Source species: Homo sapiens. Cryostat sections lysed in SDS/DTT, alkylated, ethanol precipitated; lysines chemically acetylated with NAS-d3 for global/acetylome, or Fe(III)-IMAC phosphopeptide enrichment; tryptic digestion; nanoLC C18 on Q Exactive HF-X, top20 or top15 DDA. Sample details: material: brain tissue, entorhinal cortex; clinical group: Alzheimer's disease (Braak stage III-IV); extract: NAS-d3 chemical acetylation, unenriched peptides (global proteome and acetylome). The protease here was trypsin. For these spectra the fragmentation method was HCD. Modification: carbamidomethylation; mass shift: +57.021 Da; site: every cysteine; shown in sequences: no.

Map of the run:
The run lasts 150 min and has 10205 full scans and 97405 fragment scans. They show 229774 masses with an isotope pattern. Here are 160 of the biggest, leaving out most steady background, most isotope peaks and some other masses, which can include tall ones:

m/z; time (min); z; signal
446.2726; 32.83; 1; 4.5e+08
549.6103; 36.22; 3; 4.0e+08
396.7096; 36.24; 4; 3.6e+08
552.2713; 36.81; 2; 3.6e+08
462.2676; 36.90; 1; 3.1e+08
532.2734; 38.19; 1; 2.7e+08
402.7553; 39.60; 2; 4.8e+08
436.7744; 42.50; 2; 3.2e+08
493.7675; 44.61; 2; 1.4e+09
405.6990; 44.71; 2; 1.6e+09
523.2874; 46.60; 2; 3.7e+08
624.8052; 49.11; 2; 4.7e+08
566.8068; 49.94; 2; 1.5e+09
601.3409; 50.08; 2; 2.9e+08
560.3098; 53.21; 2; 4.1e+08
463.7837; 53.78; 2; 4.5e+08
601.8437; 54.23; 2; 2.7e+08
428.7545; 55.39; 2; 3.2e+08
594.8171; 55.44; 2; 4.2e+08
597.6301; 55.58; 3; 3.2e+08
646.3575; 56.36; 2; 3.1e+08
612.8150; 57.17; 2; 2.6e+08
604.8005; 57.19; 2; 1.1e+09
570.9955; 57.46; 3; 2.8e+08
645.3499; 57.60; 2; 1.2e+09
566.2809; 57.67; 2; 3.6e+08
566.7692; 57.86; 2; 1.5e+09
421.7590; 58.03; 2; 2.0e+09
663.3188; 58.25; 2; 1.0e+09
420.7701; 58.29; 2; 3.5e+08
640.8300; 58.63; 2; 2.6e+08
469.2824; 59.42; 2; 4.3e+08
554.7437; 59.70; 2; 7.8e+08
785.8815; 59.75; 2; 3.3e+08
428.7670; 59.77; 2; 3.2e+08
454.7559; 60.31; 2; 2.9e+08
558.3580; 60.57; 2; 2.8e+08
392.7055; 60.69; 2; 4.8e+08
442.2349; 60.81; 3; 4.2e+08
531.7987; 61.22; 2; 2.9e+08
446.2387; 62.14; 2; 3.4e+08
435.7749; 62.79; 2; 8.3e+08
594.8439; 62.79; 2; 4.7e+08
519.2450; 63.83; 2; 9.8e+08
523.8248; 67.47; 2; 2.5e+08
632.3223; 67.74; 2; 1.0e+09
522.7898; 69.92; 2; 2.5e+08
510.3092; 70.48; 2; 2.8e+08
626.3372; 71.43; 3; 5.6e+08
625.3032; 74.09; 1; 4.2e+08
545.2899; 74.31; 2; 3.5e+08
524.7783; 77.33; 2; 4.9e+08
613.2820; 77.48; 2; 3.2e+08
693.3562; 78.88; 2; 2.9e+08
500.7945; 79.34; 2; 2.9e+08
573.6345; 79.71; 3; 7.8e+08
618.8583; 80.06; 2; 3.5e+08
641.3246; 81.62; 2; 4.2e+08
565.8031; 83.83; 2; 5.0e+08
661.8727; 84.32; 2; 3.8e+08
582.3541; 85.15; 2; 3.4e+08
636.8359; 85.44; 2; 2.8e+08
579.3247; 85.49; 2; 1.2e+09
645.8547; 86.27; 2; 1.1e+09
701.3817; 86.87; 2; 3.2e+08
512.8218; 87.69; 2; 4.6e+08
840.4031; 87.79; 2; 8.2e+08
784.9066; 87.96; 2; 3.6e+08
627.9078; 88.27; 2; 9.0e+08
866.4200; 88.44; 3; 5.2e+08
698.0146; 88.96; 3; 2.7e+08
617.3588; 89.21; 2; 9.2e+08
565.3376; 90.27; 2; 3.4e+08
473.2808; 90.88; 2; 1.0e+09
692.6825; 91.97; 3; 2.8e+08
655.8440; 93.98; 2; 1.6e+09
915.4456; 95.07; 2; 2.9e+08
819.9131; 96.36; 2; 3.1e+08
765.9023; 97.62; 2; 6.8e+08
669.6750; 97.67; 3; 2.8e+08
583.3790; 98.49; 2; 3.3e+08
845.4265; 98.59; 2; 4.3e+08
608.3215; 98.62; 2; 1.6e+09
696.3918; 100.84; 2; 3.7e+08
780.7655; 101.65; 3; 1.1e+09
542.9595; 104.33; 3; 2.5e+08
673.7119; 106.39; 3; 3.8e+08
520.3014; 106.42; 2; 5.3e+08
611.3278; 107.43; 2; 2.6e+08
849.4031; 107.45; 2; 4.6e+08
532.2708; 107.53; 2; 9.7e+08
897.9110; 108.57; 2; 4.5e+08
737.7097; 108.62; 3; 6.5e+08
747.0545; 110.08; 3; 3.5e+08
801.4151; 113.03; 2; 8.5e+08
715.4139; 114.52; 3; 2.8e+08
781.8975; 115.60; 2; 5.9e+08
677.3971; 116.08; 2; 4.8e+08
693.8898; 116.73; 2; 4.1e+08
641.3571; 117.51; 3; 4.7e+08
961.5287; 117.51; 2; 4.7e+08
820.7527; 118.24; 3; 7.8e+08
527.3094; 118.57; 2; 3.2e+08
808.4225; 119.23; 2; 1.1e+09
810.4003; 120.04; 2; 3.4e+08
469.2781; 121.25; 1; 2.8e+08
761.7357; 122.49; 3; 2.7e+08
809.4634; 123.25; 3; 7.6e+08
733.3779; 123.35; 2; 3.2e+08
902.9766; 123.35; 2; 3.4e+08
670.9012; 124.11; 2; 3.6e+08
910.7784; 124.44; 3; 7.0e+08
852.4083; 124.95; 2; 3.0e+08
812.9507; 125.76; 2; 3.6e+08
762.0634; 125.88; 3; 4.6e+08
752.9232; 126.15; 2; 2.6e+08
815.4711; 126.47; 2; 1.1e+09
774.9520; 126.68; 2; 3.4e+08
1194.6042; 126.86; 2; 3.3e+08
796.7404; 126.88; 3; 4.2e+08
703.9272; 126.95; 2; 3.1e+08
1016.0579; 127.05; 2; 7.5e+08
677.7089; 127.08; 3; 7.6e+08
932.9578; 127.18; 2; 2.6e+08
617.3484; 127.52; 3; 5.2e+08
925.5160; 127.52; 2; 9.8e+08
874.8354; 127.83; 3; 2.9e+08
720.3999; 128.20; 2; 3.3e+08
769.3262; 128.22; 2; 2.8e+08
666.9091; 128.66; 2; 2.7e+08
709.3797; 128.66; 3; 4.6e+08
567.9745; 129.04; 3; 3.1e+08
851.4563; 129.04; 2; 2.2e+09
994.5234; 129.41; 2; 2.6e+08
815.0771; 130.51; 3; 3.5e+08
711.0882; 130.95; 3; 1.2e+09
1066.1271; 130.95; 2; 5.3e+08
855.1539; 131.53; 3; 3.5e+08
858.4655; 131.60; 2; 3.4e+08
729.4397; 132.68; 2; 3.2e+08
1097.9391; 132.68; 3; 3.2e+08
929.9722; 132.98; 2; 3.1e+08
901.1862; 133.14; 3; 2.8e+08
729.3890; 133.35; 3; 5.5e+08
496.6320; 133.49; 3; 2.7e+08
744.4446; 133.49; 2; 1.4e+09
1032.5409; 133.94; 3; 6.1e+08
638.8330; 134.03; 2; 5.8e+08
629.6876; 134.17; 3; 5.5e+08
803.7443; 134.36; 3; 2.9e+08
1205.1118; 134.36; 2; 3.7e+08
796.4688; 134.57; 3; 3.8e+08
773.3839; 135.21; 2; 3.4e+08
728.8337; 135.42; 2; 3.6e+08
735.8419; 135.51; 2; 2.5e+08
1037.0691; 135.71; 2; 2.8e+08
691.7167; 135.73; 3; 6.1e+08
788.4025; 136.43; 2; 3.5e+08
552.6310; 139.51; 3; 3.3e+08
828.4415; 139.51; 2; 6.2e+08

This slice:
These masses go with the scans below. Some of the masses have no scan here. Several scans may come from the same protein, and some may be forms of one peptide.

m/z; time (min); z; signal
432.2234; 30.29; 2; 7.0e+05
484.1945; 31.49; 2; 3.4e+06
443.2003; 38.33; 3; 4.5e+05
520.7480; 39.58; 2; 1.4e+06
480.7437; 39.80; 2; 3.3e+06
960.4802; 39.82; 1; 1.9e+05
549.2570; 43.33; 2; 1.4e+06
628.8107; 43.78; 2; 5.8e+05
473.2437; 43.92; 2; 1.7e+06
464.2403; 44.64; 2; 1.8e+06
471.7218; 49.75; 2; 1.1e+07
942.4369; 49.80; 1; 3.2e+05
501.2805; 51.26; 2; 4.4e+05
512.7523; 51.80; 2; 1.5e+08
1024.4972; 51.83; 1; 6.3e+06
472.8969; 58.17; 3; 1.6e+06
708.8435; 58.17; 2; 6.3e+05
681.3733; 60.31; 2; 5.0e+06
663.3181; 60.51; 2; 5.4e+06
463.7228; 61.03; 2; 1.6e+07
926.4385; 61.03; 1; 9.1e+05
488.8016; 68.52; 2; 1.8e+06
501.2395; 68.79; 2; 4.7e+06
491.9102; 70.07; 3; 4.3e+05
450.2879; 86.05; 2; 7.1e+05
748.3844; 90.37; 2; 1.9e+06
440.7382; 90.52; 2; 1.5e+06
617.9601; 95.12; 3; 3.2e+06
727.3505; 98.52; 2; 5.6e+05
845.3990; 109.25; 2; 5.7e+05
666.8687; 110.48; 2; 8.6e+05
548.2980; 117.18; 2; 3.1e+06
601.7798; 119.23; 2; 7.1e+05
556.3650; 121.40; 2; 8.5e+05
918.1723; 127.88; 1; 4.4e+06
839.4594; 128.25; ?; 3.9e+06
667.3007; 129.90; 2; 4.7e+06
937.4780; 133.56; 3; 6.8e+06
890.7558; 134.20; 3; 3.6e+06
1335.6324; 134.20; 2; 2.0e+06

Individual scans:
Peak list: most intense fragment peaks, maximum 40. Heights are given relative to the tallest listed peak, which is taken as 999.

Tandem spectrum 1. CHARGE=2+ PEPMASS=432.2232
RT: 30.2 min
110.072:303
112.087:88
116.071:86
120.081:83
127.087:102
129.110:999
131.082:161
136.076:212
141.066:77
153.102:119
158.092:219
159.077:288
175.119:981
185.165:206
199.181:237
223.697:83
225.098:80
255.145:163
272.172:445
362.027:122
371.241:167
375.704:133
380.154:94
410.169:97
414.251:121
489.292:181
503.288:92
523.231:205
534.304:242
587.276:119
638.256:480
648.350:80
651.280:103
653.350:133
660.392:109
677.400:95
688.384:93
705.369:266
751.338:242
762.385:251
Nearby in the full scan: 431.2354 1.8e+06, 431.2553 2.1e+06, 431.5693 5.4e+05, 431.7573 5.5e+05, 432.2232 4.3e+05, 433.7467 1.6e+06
Top hit: TGGNYVPR [0.99]
From: Tubulin beta-4A chain (TUBB4A, P04350)
Assignments: y1+ = 175.119 | y2+ = 272.172 | y3+ = 371.241 | y4+ = 534.304 | y5+ = 648.350 | y6+ = 705.369 | y7+ = 762.385 | b2+ = 159.077 | y1-NH3+ = 158.092 | y2-NH3+ = 255.145 | b2-H2O+ = 141.066 | a2+ = 131.082 | imm R-NH3 = 112.087 | imm Y = 136.076

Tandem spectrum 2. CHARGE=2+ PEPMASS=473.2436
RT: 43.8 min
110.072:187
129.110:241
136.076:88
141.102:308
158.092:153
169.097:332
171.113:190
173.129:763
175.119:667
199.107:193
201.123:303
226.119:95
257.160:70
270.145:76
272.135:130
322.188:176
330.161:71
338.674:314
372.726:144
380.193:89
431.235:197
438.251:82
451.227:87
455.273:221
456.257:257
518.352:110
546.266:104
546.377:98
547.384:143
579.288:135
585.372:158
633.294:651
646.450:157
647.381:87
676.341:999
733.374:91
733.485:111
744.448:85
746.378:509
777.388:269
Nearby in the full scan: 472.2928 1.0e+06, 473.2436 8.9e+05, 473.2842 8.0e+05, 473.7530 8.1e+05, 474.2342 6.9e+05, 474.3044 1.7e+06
Top hit: APTPQEFR [0.99]
From: Neural cell adhesion molecule 1 (NCAM1, P13591)
Assignments: y1+ = 175.119 | y2+ = 322.188 | y3+ = 451.227 | y4+ = 579.288 | y5+ = 676.341 | y5++ = 338.674 | y6+ = 777.388 | b2+ = 169.097 | b3+ = 270.145 | y1-NH3+ = 158.092 | y5-NH3++ = 330.161 | y6-H2O++ = 380.193 | a2+ = 141.102 | int. PT-CO = 171.113 | int. PT = 199.107 | int. PQ = 226.119

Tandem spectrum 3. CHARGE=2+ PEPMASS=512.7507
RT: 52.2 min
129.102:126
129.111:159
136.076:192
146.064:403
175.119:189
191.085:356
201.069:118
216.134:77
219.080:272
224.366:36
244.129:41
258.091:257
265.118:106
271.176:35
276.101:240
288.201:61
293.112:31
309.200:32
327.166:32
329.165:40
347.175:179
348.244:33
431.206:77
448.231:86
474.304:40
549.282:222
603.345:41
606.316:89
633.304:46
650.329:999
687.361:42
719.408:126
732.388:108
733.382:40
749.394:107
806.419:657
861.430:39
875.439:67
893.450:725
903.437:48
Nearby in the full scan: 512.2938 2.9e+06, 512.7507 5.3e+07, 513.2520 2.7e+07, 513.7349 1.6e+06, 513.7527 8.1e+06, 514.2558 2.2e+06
Top hit: MSGVTTCLR [0.99]
From: Tubulin beta-4A chain (TUBB4A, P04350) (or a close relative)
Assignments: y1+ = 175.119 | y2+ = 288.201 | y3+ = 448.231 | y4+ = 549.282 | y5+ = 650.329 | y6+ = 749.394 | y7+ = 806.419 | y8+ = 893.450 | b2+ = 219.080 | b3+ = 276.101 | y2-NH3+ = 271.176 | y3-NH3+ = 431.206 | y5-NH3+ = 633.304 | y8-H2O+ = 875.439 | b2-H2O+ = 201.069 | b3-H2O+ = 258.091 | a2+ = 191.085 | int. SGV = 244.129

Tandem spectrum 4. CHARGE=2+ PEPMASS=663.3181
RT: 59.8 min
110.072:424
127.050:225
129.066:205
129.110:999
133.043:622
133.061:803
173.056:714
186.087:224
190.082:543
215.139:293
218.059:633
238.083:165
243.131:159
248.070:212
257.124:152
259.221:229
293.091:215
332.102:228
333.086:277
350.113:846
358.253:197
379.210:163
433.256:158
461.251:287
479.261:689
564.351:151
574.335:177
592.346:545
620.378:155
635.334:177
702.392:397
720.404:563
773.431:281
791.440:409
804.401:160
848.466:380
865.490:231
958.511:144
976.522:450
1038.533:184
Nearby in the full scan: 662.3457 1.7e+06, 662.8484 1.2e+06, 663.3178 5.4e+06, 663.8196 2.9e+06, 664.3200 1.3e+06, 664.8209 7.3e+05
Top hit: EIVHIQAGQCGN [0.50] or EIVHLQAGQCGN [0.50]
The sequence fits with Ile and with Leu.
From: Tubulin beta-4A chain (TUBB4A, P04350) (or a close relative)
Assignments (best match): y1+ = 133.061 | y2+ = 190.082 | y3+ = 350.113 | b2+ = 243.131 | b4+ = 479.261 | b5+ = 592.346 | b6+ = 720.404 | b7+ = 791.440 | b8+ = 848.466 | b9+ = 976.522 | y2-NH3+ = 173.056 | y3-H2O+ = 332.102 | y3-NH3+ = 333.086 | b4-H2O+ = 461.251 | b5-H2O+ = 574.335 | b6-H2O+ = 702.392 | b7-H2O+ = 773.431 | b9-H2O+ = 958.511 | a2+ = 215.139 | a5+ = 564.351 | int. AG = 129.066 | int. GQ = 186.087 | int. CG = 218.059 | int. QAG = 257.124 | int. HIQ = 379.210 | imm H = 110.072 | imm C(cam) = 133.043

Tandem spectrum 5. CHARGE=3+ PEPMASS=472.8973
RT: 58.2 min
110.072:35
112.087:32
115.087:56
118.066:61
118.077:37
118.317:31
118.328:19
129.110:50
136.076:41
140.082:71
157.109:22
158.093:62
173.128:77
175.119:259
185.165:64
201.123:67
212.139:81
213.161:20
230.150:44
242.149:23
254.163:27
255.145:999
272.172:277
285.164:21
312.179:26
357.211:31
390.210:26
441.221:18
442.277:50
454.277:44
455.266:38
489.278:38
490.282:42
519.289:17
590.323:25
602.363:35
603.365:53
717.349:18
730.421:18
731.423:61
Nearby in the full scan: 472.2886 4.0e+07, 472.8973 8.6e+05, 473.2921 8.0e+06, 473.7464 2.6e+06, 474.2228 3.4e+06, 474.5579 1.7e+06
Top hit: QRIHDYYEHR [0.90]
From: Potassium/sodium hyperpolarization-activated cyclic nucleotide-gated channel 4 (HCN4, Q9Y3Q4)
Assignments: y1+ = 175.119 | y2+ = 312.179 | y3+ = 441.221 | b2+ = 285.164 | y1-H2O+ = 157.109 | y1-NH3+ = 158.093 | imm H = 110.072 | imm R-NH3 = 112.087 | imm Y = 136.076

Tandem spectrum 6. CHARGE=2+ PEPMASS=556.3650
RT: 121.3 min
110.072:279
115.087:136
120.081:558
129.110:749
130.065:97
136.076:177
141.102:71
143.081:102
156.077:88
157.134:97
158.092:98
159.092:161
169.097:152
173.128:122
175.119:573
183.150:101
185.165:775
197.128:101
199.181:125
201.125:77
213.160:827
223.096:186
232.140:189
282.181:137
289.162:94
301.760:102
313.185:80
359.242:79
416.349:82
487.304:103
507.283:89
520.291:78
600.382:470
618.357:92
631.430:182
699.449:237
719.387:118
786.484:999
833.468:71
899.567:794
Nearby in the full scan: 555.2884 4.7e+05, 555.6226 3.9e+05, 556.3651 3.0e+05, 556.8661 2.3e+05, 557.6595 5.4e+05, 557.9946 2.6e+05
Top hit: VLISVLQAIR [0.99]
From: Cytoplasmic FMR1-interacting protein 2 (CYFIP2, Q96F07)
Assignments: y1+ = 175.119 | y3+ = 359.242 | y4+ = 487.304 | y5+ = 600.382 | y6+ = 699.449 | y7+ = 786.484 | y8+ = 899.567 | b2+ = 213.160 | y1-NH3+ = 158.092 | a2+ = 185.165 | int. IS-CO = 173.128 | int. IS = 201.125 | int. LQA = 313.185

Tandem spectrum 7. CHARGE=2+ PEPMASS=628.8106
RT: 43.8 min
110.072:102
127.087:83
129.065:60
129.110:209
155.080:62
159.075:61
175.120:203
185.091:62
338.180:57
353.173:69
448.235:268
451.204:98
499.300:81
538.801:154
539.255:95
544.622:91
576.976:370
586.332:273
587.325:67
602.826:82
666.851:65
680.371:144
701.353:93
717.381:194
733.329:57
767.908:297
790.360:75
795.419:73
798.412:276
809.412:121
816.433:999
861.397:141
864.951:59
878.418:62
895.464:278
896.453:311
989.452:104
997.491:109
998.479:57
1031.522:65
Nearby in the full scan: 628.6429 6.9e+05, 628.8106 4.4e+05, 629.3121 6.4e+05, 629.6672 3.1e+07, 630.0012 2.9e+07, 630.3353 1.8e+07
Top hit: ASTTSETIQYR [0.99]
From: Corticotropin-releasing factor receptor 1 (CRHR1, P34998) (or a close relative)
Assignments: y1+ = 175.120 | y2+ = 338.180 | y5+ = 680.371 | y6+ = 809.412 | y7+ = 896.453 | y8+ = 997.491 | b2+ = 159.075
Likely co-fragmented peptide: GAGAGHPGAGGAQPPDSPAGVR, charge 3, m/z 628.64; its peaks: b2+ = 129.065 | b6+ = 451.204 | y5+ = 499.300 | y6+ = 586.332 | y7+ = 701.353 | b10+ = 733.329 | b11+ = 790.360 | y8+ = 798.412 | b12+ = 861.397 | y9+ = 895.464 | b13+ = 989.452

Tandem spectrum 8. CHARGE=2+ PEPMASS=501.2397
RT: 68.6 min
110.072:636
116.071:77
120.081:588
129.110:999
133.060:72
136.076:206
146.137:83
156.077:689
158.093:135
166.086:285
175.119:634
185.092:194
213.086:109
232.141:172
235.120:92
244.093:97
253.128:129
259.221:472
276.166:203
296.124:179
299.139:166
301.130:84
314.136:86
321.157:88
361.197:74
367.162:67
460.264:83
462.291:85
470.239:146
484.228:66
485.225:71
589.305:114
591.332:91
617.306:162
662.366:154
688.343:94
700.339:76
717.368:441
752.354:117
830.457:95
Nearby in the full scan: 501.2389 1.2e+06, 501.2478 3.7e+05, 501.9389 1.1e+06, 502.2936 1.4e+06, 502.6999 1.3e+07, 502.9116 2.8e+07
Top hit: DPTAFGSGIH [0.99]
From: Hyaluronan and proteoglycan link protein 1 (HAPLN1, P10915)
Assignments: y1+ = 156.077 | y5+ = 470.239 | y6+ = 617.306 | y7+ = 688.343 | b2+ = 213.086 | b3+ = 314.136 | b3-H2O+ = 296.124 | b4-H2O+ = 367.162 | a2+ = 185.092 | imm H = 110.072 | imm F = 120.081

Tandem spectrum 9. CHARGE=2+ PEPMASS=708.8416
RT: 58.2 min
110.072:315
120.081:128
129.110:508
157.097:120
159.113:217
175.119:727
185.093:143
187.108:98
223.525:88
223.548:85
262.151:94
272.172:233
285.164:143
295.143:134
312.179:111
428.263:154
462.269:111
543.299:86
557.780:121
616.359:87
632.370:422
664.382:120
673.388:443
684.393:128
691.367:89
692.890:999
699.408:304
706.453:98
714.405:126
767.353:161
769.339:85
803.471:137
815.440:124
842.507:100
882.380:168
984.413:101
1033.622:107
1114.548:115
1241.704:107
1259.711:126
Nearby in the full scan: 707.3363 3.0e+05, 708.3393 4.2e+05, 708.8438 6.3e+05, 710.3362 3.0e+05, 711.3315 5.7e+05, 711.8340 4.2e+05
Same neutral mass as scan 5, at another charge and at about the same time. Recurring here: that scan's b2+, y1+ and y2+.
Top hit: QRIHDYYEHR [0.98]
From: Potassium/sodium hyperpolarization-activated cyclic nucleotide-gated channel 4 (HCN4, Q9Y3Q4)
Assignments: y1+ = 175.119 | y2+ = 312.179 | y5+ = 767.353 | y6+ = 882.380 | b2+ = 285.164 | imm H = 110.072

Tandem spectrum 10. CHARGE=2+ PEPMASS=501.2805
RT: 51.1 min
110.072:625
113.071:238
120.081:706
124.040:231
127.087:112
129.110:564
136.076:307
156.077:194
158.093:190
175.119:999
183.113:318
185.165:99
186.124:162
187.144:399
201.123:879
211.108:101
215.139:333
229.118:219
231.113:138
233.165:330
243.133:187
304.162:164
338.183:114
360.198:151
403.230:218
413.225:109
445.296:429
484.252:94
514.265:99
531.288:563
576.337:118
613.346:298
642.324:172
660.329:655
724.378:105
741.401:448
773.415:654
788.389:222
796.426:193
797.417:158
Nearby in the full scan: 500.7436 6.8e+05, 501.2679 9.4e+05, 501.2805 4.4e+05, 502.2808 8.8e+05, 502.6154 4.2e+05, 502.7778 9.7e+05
Top hit: FLQSLTHR [0.98]
From: Mitochondrial import receptor subunit TOM40B (TOMM40L, Q969M1)
Assignments: y1+ = 175.119 | y3+ = 413.225 | y5+ = 613.346 | y6+ = 741.401 | y1-NH3+ = 158.093 | y6-NH3+ = 724.378 | a2+ = 233.165 | imm H = 110.072 | imm F = 120.081

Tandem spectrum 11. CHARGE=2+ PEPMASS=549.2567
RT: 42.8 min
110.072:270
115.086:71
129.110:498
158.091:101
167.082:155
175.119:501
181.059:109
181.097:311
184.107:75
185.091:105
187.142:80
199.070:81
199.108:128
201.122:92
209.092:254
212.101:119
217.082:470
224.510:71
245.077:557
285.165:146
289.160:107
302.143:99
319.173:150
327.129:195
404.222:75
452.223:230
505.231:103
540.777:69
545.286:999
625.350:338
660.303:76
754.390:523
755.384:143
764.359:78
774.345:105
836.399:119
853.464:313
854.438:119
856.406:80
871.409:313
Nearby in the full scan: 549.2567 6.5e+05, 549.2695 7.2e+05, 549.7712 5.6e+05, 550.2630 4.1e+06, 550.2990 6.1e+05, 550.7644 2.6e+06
Top hit: EPPNDPCLR [0.99]
From: Cytoplasmic FMR1-interacting protein 2 (CYFIP2, Q96F07)
Assignments: y1+ = 175.119 | y4+ = 545.286 | y7+ = 871.409 | y1-NH3+ = 158.091 | b2-H2O+ = 209.092 | a2+ = 199.108 | int. PND = 327.129

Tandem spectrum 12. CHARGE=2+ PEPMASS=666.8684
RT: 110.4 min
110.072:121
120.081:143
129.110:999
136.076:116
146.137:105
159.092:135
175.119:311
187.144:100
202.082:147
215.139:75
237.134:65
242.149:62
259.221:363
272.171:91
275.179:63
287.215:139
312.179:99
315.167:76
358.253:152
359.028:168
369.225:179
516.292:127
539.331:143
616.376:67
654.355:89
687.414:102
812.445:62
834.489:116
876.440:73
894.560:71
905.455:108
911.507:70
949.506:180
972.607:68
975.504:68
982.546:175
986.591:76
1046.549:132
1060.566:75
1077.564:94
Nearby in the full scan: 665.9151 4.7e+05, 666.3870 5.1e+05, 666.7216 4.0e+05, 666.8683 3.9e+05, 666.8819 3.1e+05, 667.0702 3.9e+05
Top hit: AALQDFAQVTLR [0.99]
From: Cytoplasmic FMR1-interacting protein 2 (CYFIP2, Q96F07)
Assignments: y1+ = 175.119 | y5+ = 616.376 | y6+ = 687.414 | y7+ = 834.489 | y8+ = 949.506 | y9+ = 1077.564 | imm F = 120.081

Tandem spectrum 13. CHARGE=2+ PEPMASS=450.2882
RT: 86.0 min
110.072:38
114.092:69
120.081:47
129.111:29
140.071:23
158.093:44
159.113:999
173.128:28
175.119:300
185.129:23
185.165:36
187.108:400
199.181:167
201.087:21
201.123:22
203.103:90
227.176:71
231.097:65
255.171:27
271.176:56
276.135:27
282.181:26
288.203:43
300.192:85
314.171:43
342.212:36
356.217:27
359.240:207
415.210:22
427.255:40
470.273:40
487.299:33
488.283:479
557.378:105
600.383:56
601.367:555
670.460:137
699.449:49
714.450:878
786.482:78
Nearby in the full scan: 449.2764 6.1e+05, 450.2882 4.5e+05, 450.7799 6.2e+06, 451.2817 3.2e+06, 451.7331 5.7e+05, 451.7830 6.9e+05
Compared with scan 6, this peptide measures about 212.15 Da lighter. Recurring here: that scan's y1+, y3+, y4+, y5+, y6+ and y7+.
Top hit: ISVLQAIR [0.99]
From: Cytoplasmic FMR1-interacting protein 2 (CYFIP2, Q96F07)
Assignments: y1+ = 175.119 | y2+ = 288.203 | y3+ = 359.240 | y4+ = 487.299 | y5+ = 600.383 | y6+ = 699.449 | y7+ = 786.482 | b2+ = 201.123 | b3+ = 300.192 | y1-NH3+ = 158.093 | y2-NH3+ = 271.176 | y3-NH3+ = 342.212 | y4-NH3+ = 470.273 | b3-H2O+ = 282.181 | a2+ = 173.128

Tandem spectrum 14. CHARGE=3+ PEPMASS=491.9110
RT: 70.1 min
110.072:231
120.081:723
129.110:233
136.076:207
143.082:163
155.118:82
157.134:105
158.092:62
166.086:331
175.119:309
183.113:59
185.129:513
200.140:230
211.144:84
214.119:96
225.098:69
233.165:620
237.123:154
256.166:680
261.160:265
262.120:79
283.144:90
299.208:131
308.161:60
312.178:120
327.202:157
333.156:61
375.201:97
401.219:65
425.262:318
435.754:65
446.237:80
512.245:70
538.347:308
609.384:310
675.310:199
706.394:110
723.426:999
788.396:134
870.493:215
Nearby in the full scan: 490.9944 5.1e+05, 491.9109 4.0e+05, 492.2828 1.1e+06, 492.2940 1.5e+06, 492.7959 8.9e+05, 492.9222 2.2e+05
Top hit: NIAYSHIYSSYR [0.80] or another sequence or form [0.20]
From: Cytoplasmic FMR1-interacting protein 2 (CYFIP2, Q96F07), if the peptide is right
Assignments: y1+ = 175.119 | y4+ = 512.245 | y5+ = 675.310 | y6+ = 788.396 | y1-NH3+ = 158.092 | a2+ = 200.140 | imm H = 110.072 | imm Y = 136.076

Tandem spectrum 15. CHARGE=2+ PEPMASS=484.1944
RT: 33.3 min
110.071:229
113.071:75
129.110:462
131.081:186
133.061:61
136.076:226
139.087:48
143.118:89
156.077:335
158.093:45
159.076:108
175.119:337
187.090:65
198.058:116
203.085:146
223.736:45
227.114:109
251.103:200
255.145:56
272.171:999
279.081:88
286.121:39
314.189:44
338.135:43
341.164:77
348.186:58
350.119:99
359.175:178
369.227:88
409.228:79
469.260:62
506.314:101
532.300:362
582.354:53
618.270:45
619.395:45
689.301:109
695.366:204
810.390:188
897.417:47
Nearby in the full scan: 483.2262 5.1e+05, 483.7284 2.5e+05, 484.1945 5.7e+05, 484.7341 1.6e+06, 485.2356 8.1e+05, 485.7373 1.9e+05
Top hit: M(ox)MAACDPR [0.70] or MM(ox)AACDPR [0.30]
The fragments leave the site open.
From: Tubulin beta-4A chain (TUBB4A, P04350) (or a close relative)
Assignments (best match): y1+ = 175.119 | y2+ = 272.171 | y5+ = 618.270 | y6+ = 689.301 | b2+ = 279.081 | b3+ = 350.119 | y1-NH3+ = 158.093 | y2-NH3+ = 255.145 | b3-CH4SO+ = 286.121

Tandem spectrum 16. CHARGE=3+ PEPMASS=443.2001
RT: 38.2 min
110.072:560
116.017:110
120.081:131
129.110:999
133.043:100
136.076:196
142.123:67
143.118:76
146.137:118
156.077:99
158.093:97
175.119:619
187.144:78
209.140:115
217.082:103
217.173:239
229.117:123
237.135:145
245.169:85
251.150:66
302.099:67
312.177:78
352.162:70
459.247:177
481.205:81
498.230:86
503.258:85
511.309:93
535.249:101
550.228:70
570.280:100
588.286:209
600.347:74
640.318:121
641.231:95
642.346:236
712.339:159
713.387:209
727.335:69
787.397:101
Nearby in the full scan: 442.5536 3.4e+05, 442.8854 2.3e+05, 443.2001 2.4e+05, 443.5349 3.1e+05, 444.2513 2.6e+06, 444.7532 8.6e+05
Top hit: HVDECVEFHR [0.99]
From: Cytoplasmic FMR1-interacting protein 2 (CYFIP2, Q96F07) (or a close relative)
Assignments: y1+ = 175.119 | y2+ = 312.177 | y3+ = 459.247 | y4+ = 588.286 | b2+ = 237.135 | b3+ = 352.162 | b4+ = 481.205 | b5+ = 641.231 | y1-NH3+ = 158.093 | y4-H2O+ = 570.280 | a2+ = 209.140 | imm H = 110.072 | imm F = 120.081 | imm C(cam) = 133.043

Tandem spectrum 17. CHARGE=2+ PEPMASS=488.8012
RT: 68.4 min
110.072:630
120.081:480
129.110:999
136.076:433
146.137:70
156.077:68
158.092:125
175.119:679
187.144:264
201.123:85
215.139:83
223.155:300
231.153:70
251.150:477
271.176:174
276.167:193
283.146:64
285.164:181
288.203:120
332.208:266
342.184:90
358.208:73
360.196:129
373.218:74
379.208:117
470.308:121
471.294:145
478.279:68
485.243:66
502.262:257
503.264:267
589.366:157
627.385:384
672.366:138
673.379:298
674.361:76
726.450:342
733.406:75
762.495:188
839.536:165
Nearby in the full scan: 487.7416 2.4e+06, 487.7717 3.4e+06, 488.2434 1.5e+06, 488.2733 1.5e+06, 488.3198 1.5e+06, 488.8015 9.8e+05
Top hit: HLVPLIER [0.98]
From: Cytoplasmic FMR1-interacting protein 2 (CYFIP2, Q96F07) (or a close relative)
Assignments: y1+ = 175.119 | y5+ = 627.385 | y6+ = 726.450 | y7+ = 839.536 | b2+ = 251.150 | y1-NH3+ = 158.092 | b3-H2O+ = 332.208 | a2+ = 223.155 | imm H = 110.072

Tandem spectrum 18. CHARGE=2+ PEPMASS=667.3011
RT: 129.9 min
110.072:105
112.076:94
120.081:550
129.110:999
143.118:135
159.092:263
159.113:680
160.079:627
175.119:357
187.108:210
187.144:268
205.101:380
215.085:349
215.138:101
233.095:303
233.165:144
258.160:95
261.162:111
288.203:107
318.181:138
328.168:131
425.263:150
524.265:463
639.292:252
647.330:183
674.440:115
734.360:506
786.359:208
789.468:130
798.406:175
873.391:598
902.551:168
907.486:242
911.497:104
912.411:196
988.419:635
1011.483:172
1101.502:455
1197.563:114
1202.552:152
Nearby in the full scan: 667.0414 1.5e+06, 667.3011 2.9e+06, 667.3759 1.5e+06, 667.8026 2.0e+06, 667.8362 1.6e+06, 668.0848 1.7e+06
Top hit: MTLDSFDAMFR [0.99]
From: Cytoplasmic FMR1-interacting protein 2 (CYFIP2, Q96F07)
Assignments: y1+ = 175.119 | y4+ = 524.265 | y5+ = 639.292 | y6+ = 786.359 | y7+ = 873.391 | y8+ = 988.419 | y9+ = 1101.502 | y10+ = 1202.552 | b2+ = 233.095 | b2-H2O+ = 215.085 | b3-H2O+ = 328.168 | a2+ = 205.101 | a3+ = 318.181 | int. TL-CO = 187.144 | int. TL = 215.138 | imm F = 120.081

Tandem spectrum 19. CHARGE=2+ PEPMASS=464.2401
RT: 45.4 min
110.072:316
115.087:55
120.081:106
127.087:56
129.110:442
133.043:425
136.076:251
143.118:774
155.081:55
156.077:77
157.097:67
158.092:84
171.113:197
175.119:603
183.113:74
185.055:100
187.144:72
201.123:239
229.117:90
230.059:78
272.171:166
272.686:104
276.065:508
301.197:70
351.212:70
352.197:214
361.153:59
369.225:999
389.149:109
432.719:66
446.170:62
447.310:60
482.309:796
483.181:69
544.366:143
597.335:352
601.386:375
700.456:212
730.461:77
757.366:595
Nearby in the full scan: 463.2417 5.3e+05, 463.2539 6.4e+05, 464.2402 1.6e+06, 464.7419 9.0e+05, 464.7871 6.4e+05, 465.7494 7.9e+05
Top hit: AVCDIPPR [0.99]
From: Tubulin beta-4A chain (TUBB4A, P04350) (or a close relative)
Assignments: y1+ = 175.119 | y2+ = 272.171 | y3+ = 369.225 | y4+ = 482.309 | y5+ = 597.335 | y6+ = 757.366 | b2+ = 171.113 | b4+ = 446.170 | y1-NH3+ = 158.092 | y3-H2O+ = 351.212 | y3-NH3+ = 352.197 | a2+ = 143.118 | int. DI-CO = 201.123 | int. DI = 229.117 | int. CD = 276.065 | int. CDI = 389.149 | imm C(cam) = 133.043

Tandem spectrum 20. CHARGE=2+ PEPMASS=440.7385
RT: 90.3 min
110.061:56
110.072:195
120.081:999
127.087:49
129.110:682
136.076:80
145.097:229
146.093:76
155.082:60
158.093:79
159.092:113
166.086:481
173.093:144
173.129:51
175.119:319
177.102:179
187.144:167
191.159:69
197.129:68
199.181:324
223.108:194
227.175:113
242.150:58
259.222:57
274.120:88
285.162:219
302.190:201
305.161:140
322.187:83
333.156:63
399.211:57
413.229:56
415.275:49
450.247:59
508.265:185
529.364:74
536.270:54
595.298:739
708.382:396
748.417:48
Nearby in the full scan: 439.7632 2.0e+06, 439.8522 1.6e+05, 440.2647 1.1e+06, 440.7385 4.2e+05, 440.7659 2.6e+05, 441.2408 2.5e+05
Top hit: ATISWFR [0.99]
From: Neural cell adhesion molecule 1 (NCAM1, P13591)
Assignments: y1+ = 175.119 | y2+ = 322.187 | y3+ = 508.265 | y4+ = 595.298 | y5+ = 708.382 | b2+ = 173.093 | y1-NH3+ = 158.093 | y2-NH3+ = 305.161 | b2-H2O+ = 155.082 | a2+ = 145.097 | int. SW = 274.120 | imm F = 120.081 | imm W = 159.092

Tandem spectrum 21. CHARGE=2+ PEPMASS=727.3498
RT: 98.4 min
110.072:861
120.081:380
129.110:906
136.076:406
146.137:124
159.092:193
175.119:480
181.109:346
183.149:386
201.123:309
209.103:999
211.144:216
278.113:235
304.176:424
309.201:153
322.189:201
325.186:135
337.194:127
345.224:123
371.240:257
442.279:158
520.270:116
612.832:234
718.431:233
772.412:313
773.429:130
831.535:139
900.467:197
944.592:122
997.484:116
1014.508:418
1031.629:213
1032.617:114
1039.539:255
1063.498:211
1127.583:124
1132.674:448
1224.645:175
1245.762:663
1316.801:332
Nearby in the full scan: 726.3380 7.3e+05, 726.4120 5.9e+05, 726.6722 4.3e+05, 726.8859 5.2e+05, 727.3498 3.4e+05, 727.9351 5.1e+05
Top hit: YNICEQMVQIR [0.35] or another sequence or form [0.65]
From: Cytoplasmic FMR1-interacting protein 2 (CYFIP2, Q96F07), if the peptide is right
Assignments: y1+ = 175.119 | y8+ = 1063.498 | b2+ = 278.113 | imm Y = 136.076

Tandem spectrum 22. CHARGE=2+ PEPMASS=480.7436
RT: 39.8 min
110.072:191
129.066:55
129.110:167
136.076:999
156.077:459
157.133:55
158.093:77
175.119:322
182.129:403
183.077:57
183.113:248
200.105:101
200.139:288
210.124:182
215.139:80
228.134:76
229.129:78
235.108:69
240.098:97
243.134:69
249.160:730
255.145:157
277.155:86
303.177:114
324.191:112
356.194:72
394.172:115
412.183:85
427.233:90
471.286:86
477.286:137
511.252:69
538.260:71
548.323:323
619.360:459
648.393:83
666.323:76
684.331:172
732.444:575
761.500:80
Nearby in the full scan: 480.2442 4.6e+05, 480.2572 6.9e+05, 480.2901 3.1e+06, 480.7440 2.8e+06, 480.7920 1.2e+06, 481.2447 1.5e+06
Top hit: YIEQATVH [0.99]
From: Cytoplasmic FMR1-interacting protein 2 (CYFIP2, Q96F07) (or a close relative)
Assignments: y1+ = 156.077 | y2+ = 255.145 | y3+ = 356.194 | y4+ = 427.233 | y6+ = 684.331 | b2+ = 277.155 | y5-NH3+ = 538.260 | y6-H2O+ = 666.323 | a2+ = 249.160 | imm H = 110.072 | imm Y = 136.076

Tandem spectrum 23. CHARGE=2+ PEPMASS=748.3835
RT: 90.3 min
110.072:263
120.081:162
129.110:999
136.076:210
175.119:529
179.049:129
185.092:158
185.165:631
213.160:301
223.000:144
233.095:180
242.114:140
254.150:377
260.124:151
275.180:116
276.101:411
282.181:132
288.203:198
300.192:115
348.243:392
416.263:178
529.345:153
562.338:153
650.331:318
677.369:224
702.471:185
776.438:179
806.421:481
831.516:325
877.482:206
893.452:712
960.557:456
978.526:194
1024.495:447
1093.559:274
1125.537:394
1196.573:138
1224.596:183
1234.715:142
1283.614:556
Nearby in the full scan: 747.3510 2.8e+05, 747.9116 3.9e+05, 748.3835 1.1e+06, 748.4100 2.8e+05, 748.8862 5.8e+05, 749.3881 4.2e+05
Relative to scan 3, this peptide measures about 471.27 Da heavier. The peaks in common include scan 3's y1+, y2+, y5+, y7+ and y8+.
Top hit: LVSATMSGVTTCLR [0.99]
From: Tubulin beta-4A chain (TUBB4A, P04350) (or a close relative)
Assignments: y1+ = 175.119 | y2+ = 288.203 | y5+ = 650.331 | y7+ = 806.421 | y8+ = 893.452 | y9+ = 1024.495 | y10+ = 1125.537 | y11+ = 1196.573 | y12+ = 1283.614 | b2+ = 213.160 | b3+ = 300.192 | b3-H2O+ = 282.181 | a2+ = 185.165 | int. TM = 233.095 | int. SAT-H2O = 242.114 | int. SAT = 260.124 | int. MSG = 276.101

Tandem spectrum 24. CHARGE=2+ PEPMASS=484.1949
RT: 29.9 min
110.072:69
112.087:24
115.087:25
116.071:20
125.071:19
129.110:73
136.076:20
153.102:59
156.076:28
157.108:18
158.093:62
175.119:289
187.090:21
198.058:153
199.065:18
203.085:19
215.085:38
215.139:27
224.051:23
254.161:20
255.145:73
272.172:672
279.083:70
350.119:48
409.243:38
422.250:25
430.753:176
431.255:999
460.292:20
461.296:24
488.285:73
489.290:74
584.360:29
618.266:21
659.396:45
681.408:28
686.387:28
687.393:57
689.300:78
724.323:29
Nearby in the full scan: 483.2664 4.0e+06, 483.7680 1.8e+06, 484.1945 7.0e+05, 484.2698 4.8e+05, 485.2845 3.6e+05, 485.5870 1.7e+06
Top hit: M(ox)MAACDPR [0.75] or MM(ox)AACDPR [0.20]
The fragments leave the site open.
From: Tubulin beta-4A chain (TUBB4A, P04350) (or a close relative)
Assignments (best match): y1+ = 175.119 | y2+ = 272.172 | y5+ = 618.266 | y6+ = 689.300 | b2+ = 279.083 | b3+ = 350.119 | y1-H2O+ = 157.108 | y1-NH3+ = 158.093 | y2-H2O+ = 254.161 | y2-NH3+ = 255.145 | b2-CH4SO+ = 215.085 | imm R-NH3 = 112.087

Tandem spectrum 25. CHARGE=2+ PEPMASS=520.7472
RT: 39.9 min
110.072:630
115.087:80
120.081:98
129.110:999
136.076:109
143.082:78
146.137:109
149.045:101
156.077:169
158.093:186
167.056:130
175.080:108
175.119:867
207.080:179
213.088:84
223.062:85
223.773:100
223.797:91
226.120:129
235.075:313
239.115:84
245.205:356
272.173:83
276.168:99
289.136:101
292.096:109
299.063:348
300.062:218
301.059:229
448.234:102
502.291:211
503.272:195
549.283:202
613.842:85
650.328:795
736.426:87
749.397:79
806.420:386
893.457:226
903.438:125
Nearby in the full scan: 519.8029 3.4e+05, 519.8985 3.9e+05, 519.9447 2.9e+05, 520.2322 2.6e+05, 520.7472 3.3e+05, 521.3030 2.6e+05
Against scan 3, the neutral mass is about 15.99 Da heavier. Shared peaks include that scan's y1+, y3+, y4+, y5+, y6+, y7+ and y8+. Shifted by that mass: that scan's b2+ to 235.075, b3+ to 292.096.
Top hit: M(ox)SGVTTCLR [0.99]
From: Tubulin beta-4A chain (TUBB4A, P04350) (or a close relative)
Assignments: y1+ = 175.119 | y3+ = 448.234 | y4+ = 549.283 | y5+ = 650.328 | y6+ = 749.397 | y7+ = 806.420 | y8+ = 893.457 | b2+ = 235.075 | b3+ = 292.096 | y1-NH3+ = 158.093 | a2+ = 207.080

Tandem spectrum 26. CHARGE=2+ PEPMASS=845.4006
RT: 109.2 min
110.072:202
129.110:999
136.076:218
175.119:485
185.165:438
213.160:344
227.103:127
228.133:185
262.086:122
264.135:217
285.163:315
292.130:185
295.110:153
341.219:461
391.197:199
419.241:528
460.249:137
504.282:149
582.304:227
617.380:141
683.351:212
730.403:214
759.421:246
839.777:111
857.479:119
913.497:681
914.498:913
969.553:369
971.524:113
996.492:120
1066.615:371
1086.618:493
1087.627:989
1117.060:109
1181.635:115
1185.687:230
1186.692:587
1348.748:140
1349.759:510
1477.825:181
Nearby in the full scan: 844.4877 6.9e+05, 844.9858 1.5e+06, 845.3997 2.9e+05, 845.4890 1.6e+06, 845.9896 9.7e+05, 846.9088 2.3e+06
Top hit: TCEASGDPIPSITWR [0.65] or another sequence or form [0.35]
From: Neural cell adhesion molecule 1 (NCAM1, P13591), if the peptide is right
Assignments: y1+ = 175.119 | y6+ = 759.421 | y8+ = 969.553 | b2+ = 262.086

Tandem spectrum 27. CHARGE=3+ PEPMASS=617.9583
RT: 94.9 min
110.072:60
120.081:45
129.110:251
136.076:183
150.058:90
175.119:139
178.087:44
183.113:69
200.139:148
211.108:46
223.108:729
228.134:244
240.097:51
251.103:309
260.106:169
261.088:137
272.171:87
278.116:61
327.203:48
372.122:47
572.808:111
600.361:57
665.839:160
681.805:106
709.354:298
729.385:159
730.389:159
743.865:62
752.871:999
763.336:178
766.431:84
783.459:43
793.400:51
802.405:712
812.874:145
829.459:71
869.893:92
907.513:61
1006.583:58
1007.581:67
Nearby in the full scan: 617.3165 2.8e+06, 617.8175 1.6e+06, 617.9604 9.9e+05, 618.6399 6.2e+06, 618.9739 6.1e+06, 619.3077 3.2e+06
Top hit: INVYYNEATGGNYVPR with a sodium ion in place of a proton (+21.982 Da) (unlocalised) [0.40] or another sequence or form [0.60]
From: Tubulin beta-4A chain (TUBB4A, P04350), if the peptide is right
Assignments: y1+ = 175.119 | y2+ = 272.171 | y12++ = 681.805 | y13++ = 763.336 | y14++ = 812.874 | y15++ = 869.893 | b2+ = 228.134 | b3+ = 327.203 | b2-NH3+ = 211.108 | a2+ = 200.139 | imm Y = 136.076

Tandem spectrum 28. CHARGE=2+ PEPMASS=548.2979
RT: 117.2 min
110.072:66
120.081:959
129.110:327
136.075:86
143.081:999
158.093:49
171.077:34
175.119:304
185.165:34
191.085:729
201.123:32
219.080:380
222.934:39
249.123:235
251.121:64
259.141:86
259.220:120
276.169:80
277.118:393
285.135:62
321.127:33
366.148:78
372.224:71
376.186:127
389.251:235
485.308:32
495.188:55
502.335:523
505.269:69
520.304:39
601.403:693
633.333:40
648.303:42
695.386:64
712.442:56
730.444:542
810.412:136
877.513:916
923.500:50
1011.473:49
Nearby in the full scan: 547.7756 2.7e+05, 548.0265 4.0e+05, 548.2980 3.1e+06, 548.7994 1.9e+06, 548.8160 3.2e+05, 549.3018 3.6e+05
Top hit: SMFEVILTR [0.99]
From: Cytoplasmic FMR1-interacting protein 2 (CYFIP2, Q96F07) (or a close relative)
Assignments: y1+ = 175.119 | y2+ = 276.169 | y3+ = 389.251 | y4+ = 502.335 | y5+ = 601.403 | y6+ = 730.444 | y7+ = 877.513 | b2+ = 219.080 | b3+ = 366.148 | b4+ = 495.188 | y1-NH3+ = 158.093 | y2-NH3+ = 259.141 | y3-NH3+ = 372.224 | y4-NH3+ = 485.308 | y6-H2O+ = 712.442 | a2+ = 191.085 | int. FE-CO = 249.123 | int. FE = 277.118 | int. FEV = 376.186 | imm F = 120.081

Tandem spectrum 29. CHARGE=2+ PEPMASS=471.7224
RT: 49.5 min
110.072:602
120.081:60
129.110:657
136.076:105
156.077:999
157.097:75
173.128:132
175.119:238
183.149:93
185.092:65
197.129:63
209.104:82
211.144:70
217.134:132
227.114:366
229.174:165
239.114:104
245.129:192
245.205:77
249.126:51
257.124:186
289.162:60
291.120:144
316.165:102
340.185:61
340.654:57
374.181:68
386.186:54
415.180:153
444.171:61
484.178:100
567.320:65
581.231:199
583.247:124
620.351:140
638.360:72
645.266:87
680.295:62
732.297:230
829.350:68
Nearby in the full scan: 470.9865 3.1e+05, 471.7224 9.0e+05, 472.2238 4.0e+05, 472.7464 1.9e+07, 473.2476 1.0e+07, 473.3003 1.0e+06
Top hit: LPSGSDHVM [0.85] or another sequence or form [0.15]
From: Neural cell adhesion molecule 1 (NCAM1, P13591)
Assignments: y2+ = 249.126 | y3+ = 386.186 | y6+ = 645.266 | y7+ = 732.297 | y8+ = 829.350 | y8++ = 415.180 | b2+ = 211.144 | a2+ = 183.149 | int. PSGSD = 444.171 | int. PSGSDH = 581.231 | imm H = 110.072

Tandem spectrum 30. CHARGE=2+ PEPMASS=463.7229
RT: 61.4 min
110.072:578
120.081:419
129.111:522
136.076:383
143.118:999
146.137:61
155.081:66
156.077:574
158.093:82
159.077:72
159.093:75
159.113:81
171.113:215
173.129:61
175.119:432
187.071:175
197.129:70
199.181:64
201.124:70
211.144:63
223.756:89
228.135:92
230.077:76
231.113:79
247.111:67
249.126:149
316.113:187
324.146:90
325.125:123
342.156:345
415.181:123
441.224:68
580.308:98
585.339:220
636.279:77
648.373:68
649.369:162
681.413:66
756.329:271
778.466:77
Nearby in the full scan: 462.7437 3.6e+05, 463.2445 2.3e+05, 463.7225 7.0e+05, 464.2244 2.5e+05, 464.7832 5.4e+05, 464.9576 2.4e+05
Top hit: AVGEEVWH [0.98]
From: Neural cell adhesion molecule 1 (NCAM1, P13591)
Assignments: y1+ = 156.077 | y2+ = 342.156 | y3+ = 441.224 | y6+ = 756.329 | b2+ = 171.113 | b3+ = 228.135 | y2-H2O+ = 324.146 | a2+ = 143.118 | int. GE-CO = 159.077 | int. GE = 187.071 | int. GEE = 316.113 | int. VGEE = 415.181 | imm H = 110.072 | imm W = 159.093

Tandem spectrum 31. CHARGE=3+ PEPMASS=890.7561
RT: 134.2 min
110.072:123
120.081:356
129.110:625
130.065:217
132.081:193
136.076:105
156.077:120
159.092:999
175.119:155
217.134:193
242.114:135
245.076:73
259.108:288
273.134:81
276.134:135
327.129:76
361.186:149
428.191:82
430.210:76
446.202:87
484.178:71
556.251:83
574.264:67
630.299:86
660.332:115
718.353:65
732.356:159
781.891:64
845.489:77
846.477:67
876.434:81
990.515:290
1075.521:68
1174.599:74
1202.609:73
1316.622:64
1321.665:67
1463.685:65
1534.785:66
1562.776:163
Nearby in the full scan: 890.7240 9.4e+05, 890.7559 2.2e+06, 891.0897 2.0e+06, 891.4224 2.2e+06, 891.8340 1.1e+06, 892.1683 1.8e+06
Top hit: SGPFGQIFRPDNFVFGQSGAGNNWA [0.90]
From: Tubulin beta-4A chain (TUBB4A, P04350) (or a close relative)
Assignments: y2+ = 276.134 | b3+ = 242.114 | b5+ = 446.202 | b6+ = 574.264 | b9+ = 990.515 | b11+ = 1202.609 | b12+ = 1316.622 | b13++ = 732.356 | b14+ = 1562.776 | b14++ = 781.891 | b5-H2O+ = 428.191 | b6-H2O+ = 556.251 | b21-NH3++ = 1075.521 | a11+ = 1174.599 | a14+ = 1534.785 | int. PDN = 327.129 | int. NFV = 361.186 | int. PFGQ = 430.210 | imm F = 120.081 | imm W = 159.092

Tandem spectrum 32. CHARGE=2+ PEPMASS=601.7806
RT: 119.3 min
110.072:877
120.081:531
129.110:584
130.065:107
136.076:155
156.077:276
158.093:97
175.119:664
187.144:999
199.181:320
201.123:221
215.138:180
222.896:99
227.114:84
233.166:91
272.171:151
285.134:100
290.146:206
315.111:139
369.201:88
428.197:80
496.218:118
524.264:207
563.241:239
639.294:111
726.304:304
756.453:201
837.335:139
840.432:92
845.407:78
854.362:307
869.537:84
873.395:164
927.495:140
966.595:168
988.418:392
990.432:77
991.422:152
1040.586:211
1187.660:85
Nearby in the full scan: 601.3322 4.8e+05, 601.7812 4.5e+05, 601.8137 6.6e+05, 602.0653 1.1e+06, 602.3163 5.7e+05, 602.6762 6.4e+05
Compared with scan 18, the neutral mass is about 131.04 Da lighter. The peaks in common include that scan's y1+, y4+, y5+, y7+ and y8+.
Top hit: TLDSFDAMFR [0.99]
From: Cytoplasmic FMR1-interacting protein 2 (CYFIP2, Q96F07)
Assignments: y1+ = 175.119 | y4+ = 524.264 | y5+ = 639.294 | y7+ = 873.395 | y8+ = 988.418 | b2+ = 215.138 | y1-NH3+ = 158.093 | y7-H2O++ = 428.197 | a2+ = 187.144 | imm F = 120.081

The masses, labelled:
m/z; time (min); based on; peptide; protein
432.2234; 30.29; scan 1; TGGNYVPR; TUBB4A
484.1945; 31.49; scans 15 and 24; M(ox)MAACDPR (site uncertain); TUBB4A (or a close relative)
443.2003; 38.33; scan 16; HVDECVEFHR; CYFIP2 (or a close relative)
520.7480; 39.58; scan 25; M(ox)SGVTTCLR; TUBB4A (or a close relative)
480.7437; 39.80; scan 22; YIEQATVH; CYFIP2 (or a close relative)
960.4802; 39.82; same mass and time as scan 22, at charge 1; YIEQATVH; CYFIP2 (or a close relative)
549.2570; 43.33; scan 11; EPPNDPCLR; CYFIP2
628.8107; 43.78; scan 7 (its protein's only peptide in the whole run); ASTTSETIQYR; CRHR1 (or a close relative) (rests on one peptide)
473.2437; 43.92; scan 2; APTPQEFR; NCAM1
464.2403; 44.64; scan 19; AVCDIPPR; TUBB4A (or a close relative)
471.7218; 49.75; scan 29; LPSGSDHVM; NCAM1
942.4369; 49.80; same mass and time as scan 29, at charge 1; LPSGSDHVM; NCAM1
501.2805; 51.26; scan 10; FLQSLTHR; TOMM40L
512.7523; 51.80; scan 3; MSGVTTCLR; TUBB4A (or a close relative)
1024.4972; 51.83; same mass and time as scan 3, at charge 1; MSGVTTCLR; TUBB4A (or a close relative)
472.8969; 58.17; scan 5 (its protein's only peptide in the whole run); QRIHDYYEHR; HCN4 (rests on one peptide)
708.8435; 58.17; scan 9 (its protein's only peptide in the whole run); QRIHDYYEHR; HCN4 (rests on one peptide)
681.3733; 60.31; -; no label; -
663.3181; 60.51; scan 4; EIVHIQAGQCGN (I or L uncertain); TUBB4A (or a close relative)
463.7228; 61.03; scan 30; AVGEEVWH; NCAM1
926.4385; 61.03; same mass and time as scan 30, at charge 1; AVGEEVWH; NCAM1
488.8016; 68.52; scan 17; HLVPLIER; CYFIP2 (or a close relative)
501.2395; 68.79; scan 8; DPTAFGSGIH; HAPLN1
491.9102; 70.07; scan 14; NIAYSHIYSSYR (uncertain); CYFIP2, if the peptide is right
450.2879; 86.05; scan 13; ISVLQAIR; CYFIP2
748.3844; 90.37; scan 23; LVSATMSGVTTCLR; TUBB4A (or a close relative)
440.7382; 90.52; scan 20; ATISWFR; NCAM1
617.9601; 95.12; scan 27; INVYYNEATGGNYVPR plus a sodium ion in place of a proton (+21.982 Da), site not determined (only a guess); TUBB4A, if the peptide is right
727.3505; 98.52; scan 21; YNICEQMVQIR (only a guess); CYFIP2, if the peptide is right
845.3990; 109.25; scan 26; TCEASGDPIPSITWR (uncertain); NCAM1, if the peptide is right
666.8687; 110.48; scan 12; AALQDFAQVTLR; CYFIP2
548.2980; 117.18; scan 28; SMFEVILTR; CYFIP2 (or a close relative)
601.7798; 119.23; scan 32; TLDSFDAMFR; CYFIP2
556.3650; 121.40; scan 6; VLISVLQAIR; CYFIP2
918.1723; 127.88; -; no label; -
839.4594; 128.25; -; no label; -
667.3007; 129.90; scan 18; MTLDSFDAMFR; CYFIP2
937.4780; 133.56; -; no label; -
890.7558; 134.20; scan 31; SGPFGQIFRPDNFVFGQSGAGNNWA; TUBB4A (or a close relative)
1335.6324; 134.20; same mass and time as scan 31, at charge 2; SGPFGQIFRPDNFVFGQSGAGNNWA; TUBB4A (or a close relative)

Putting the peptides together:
- Scans 1, 3, 4, 15, 19, 23, 24, 25 and 31: 7 peptides of Tubulin beta-4A chain (TUBB4A, P04350). These scans cover residues 3-14, 55-62, 78-102, 228-241, 299-306 and 352-359 of its 444 residues. 6 of the peptides could also come from a close relative. Scan 27 may belong here too.
- Scans 2, 20, 29 and 30: 4 peptides of Neural cell adhesion molecule 1 (NCAM1, P13591). These scans cover residues 123-130, 444-450, 549-556 and 662-670 of its 858 residues. Scan 26 may belong here too.
- Scans 6, 11, 12, 13, 16, 17, 18, 22, 28 and 32: 10 peptides of Cytoplasmic FMR1-interacting protein 2 (CYFIP2, Q96F07). These scans cover residues 59-66, 481-492, 505-514, 525-533, 840-850, 1082-1089, 1115-1123 and 1144-1153 of its 1278 residues. 4 of the peptides could also come from a close relative. Scans 14 and 21 may belong here too.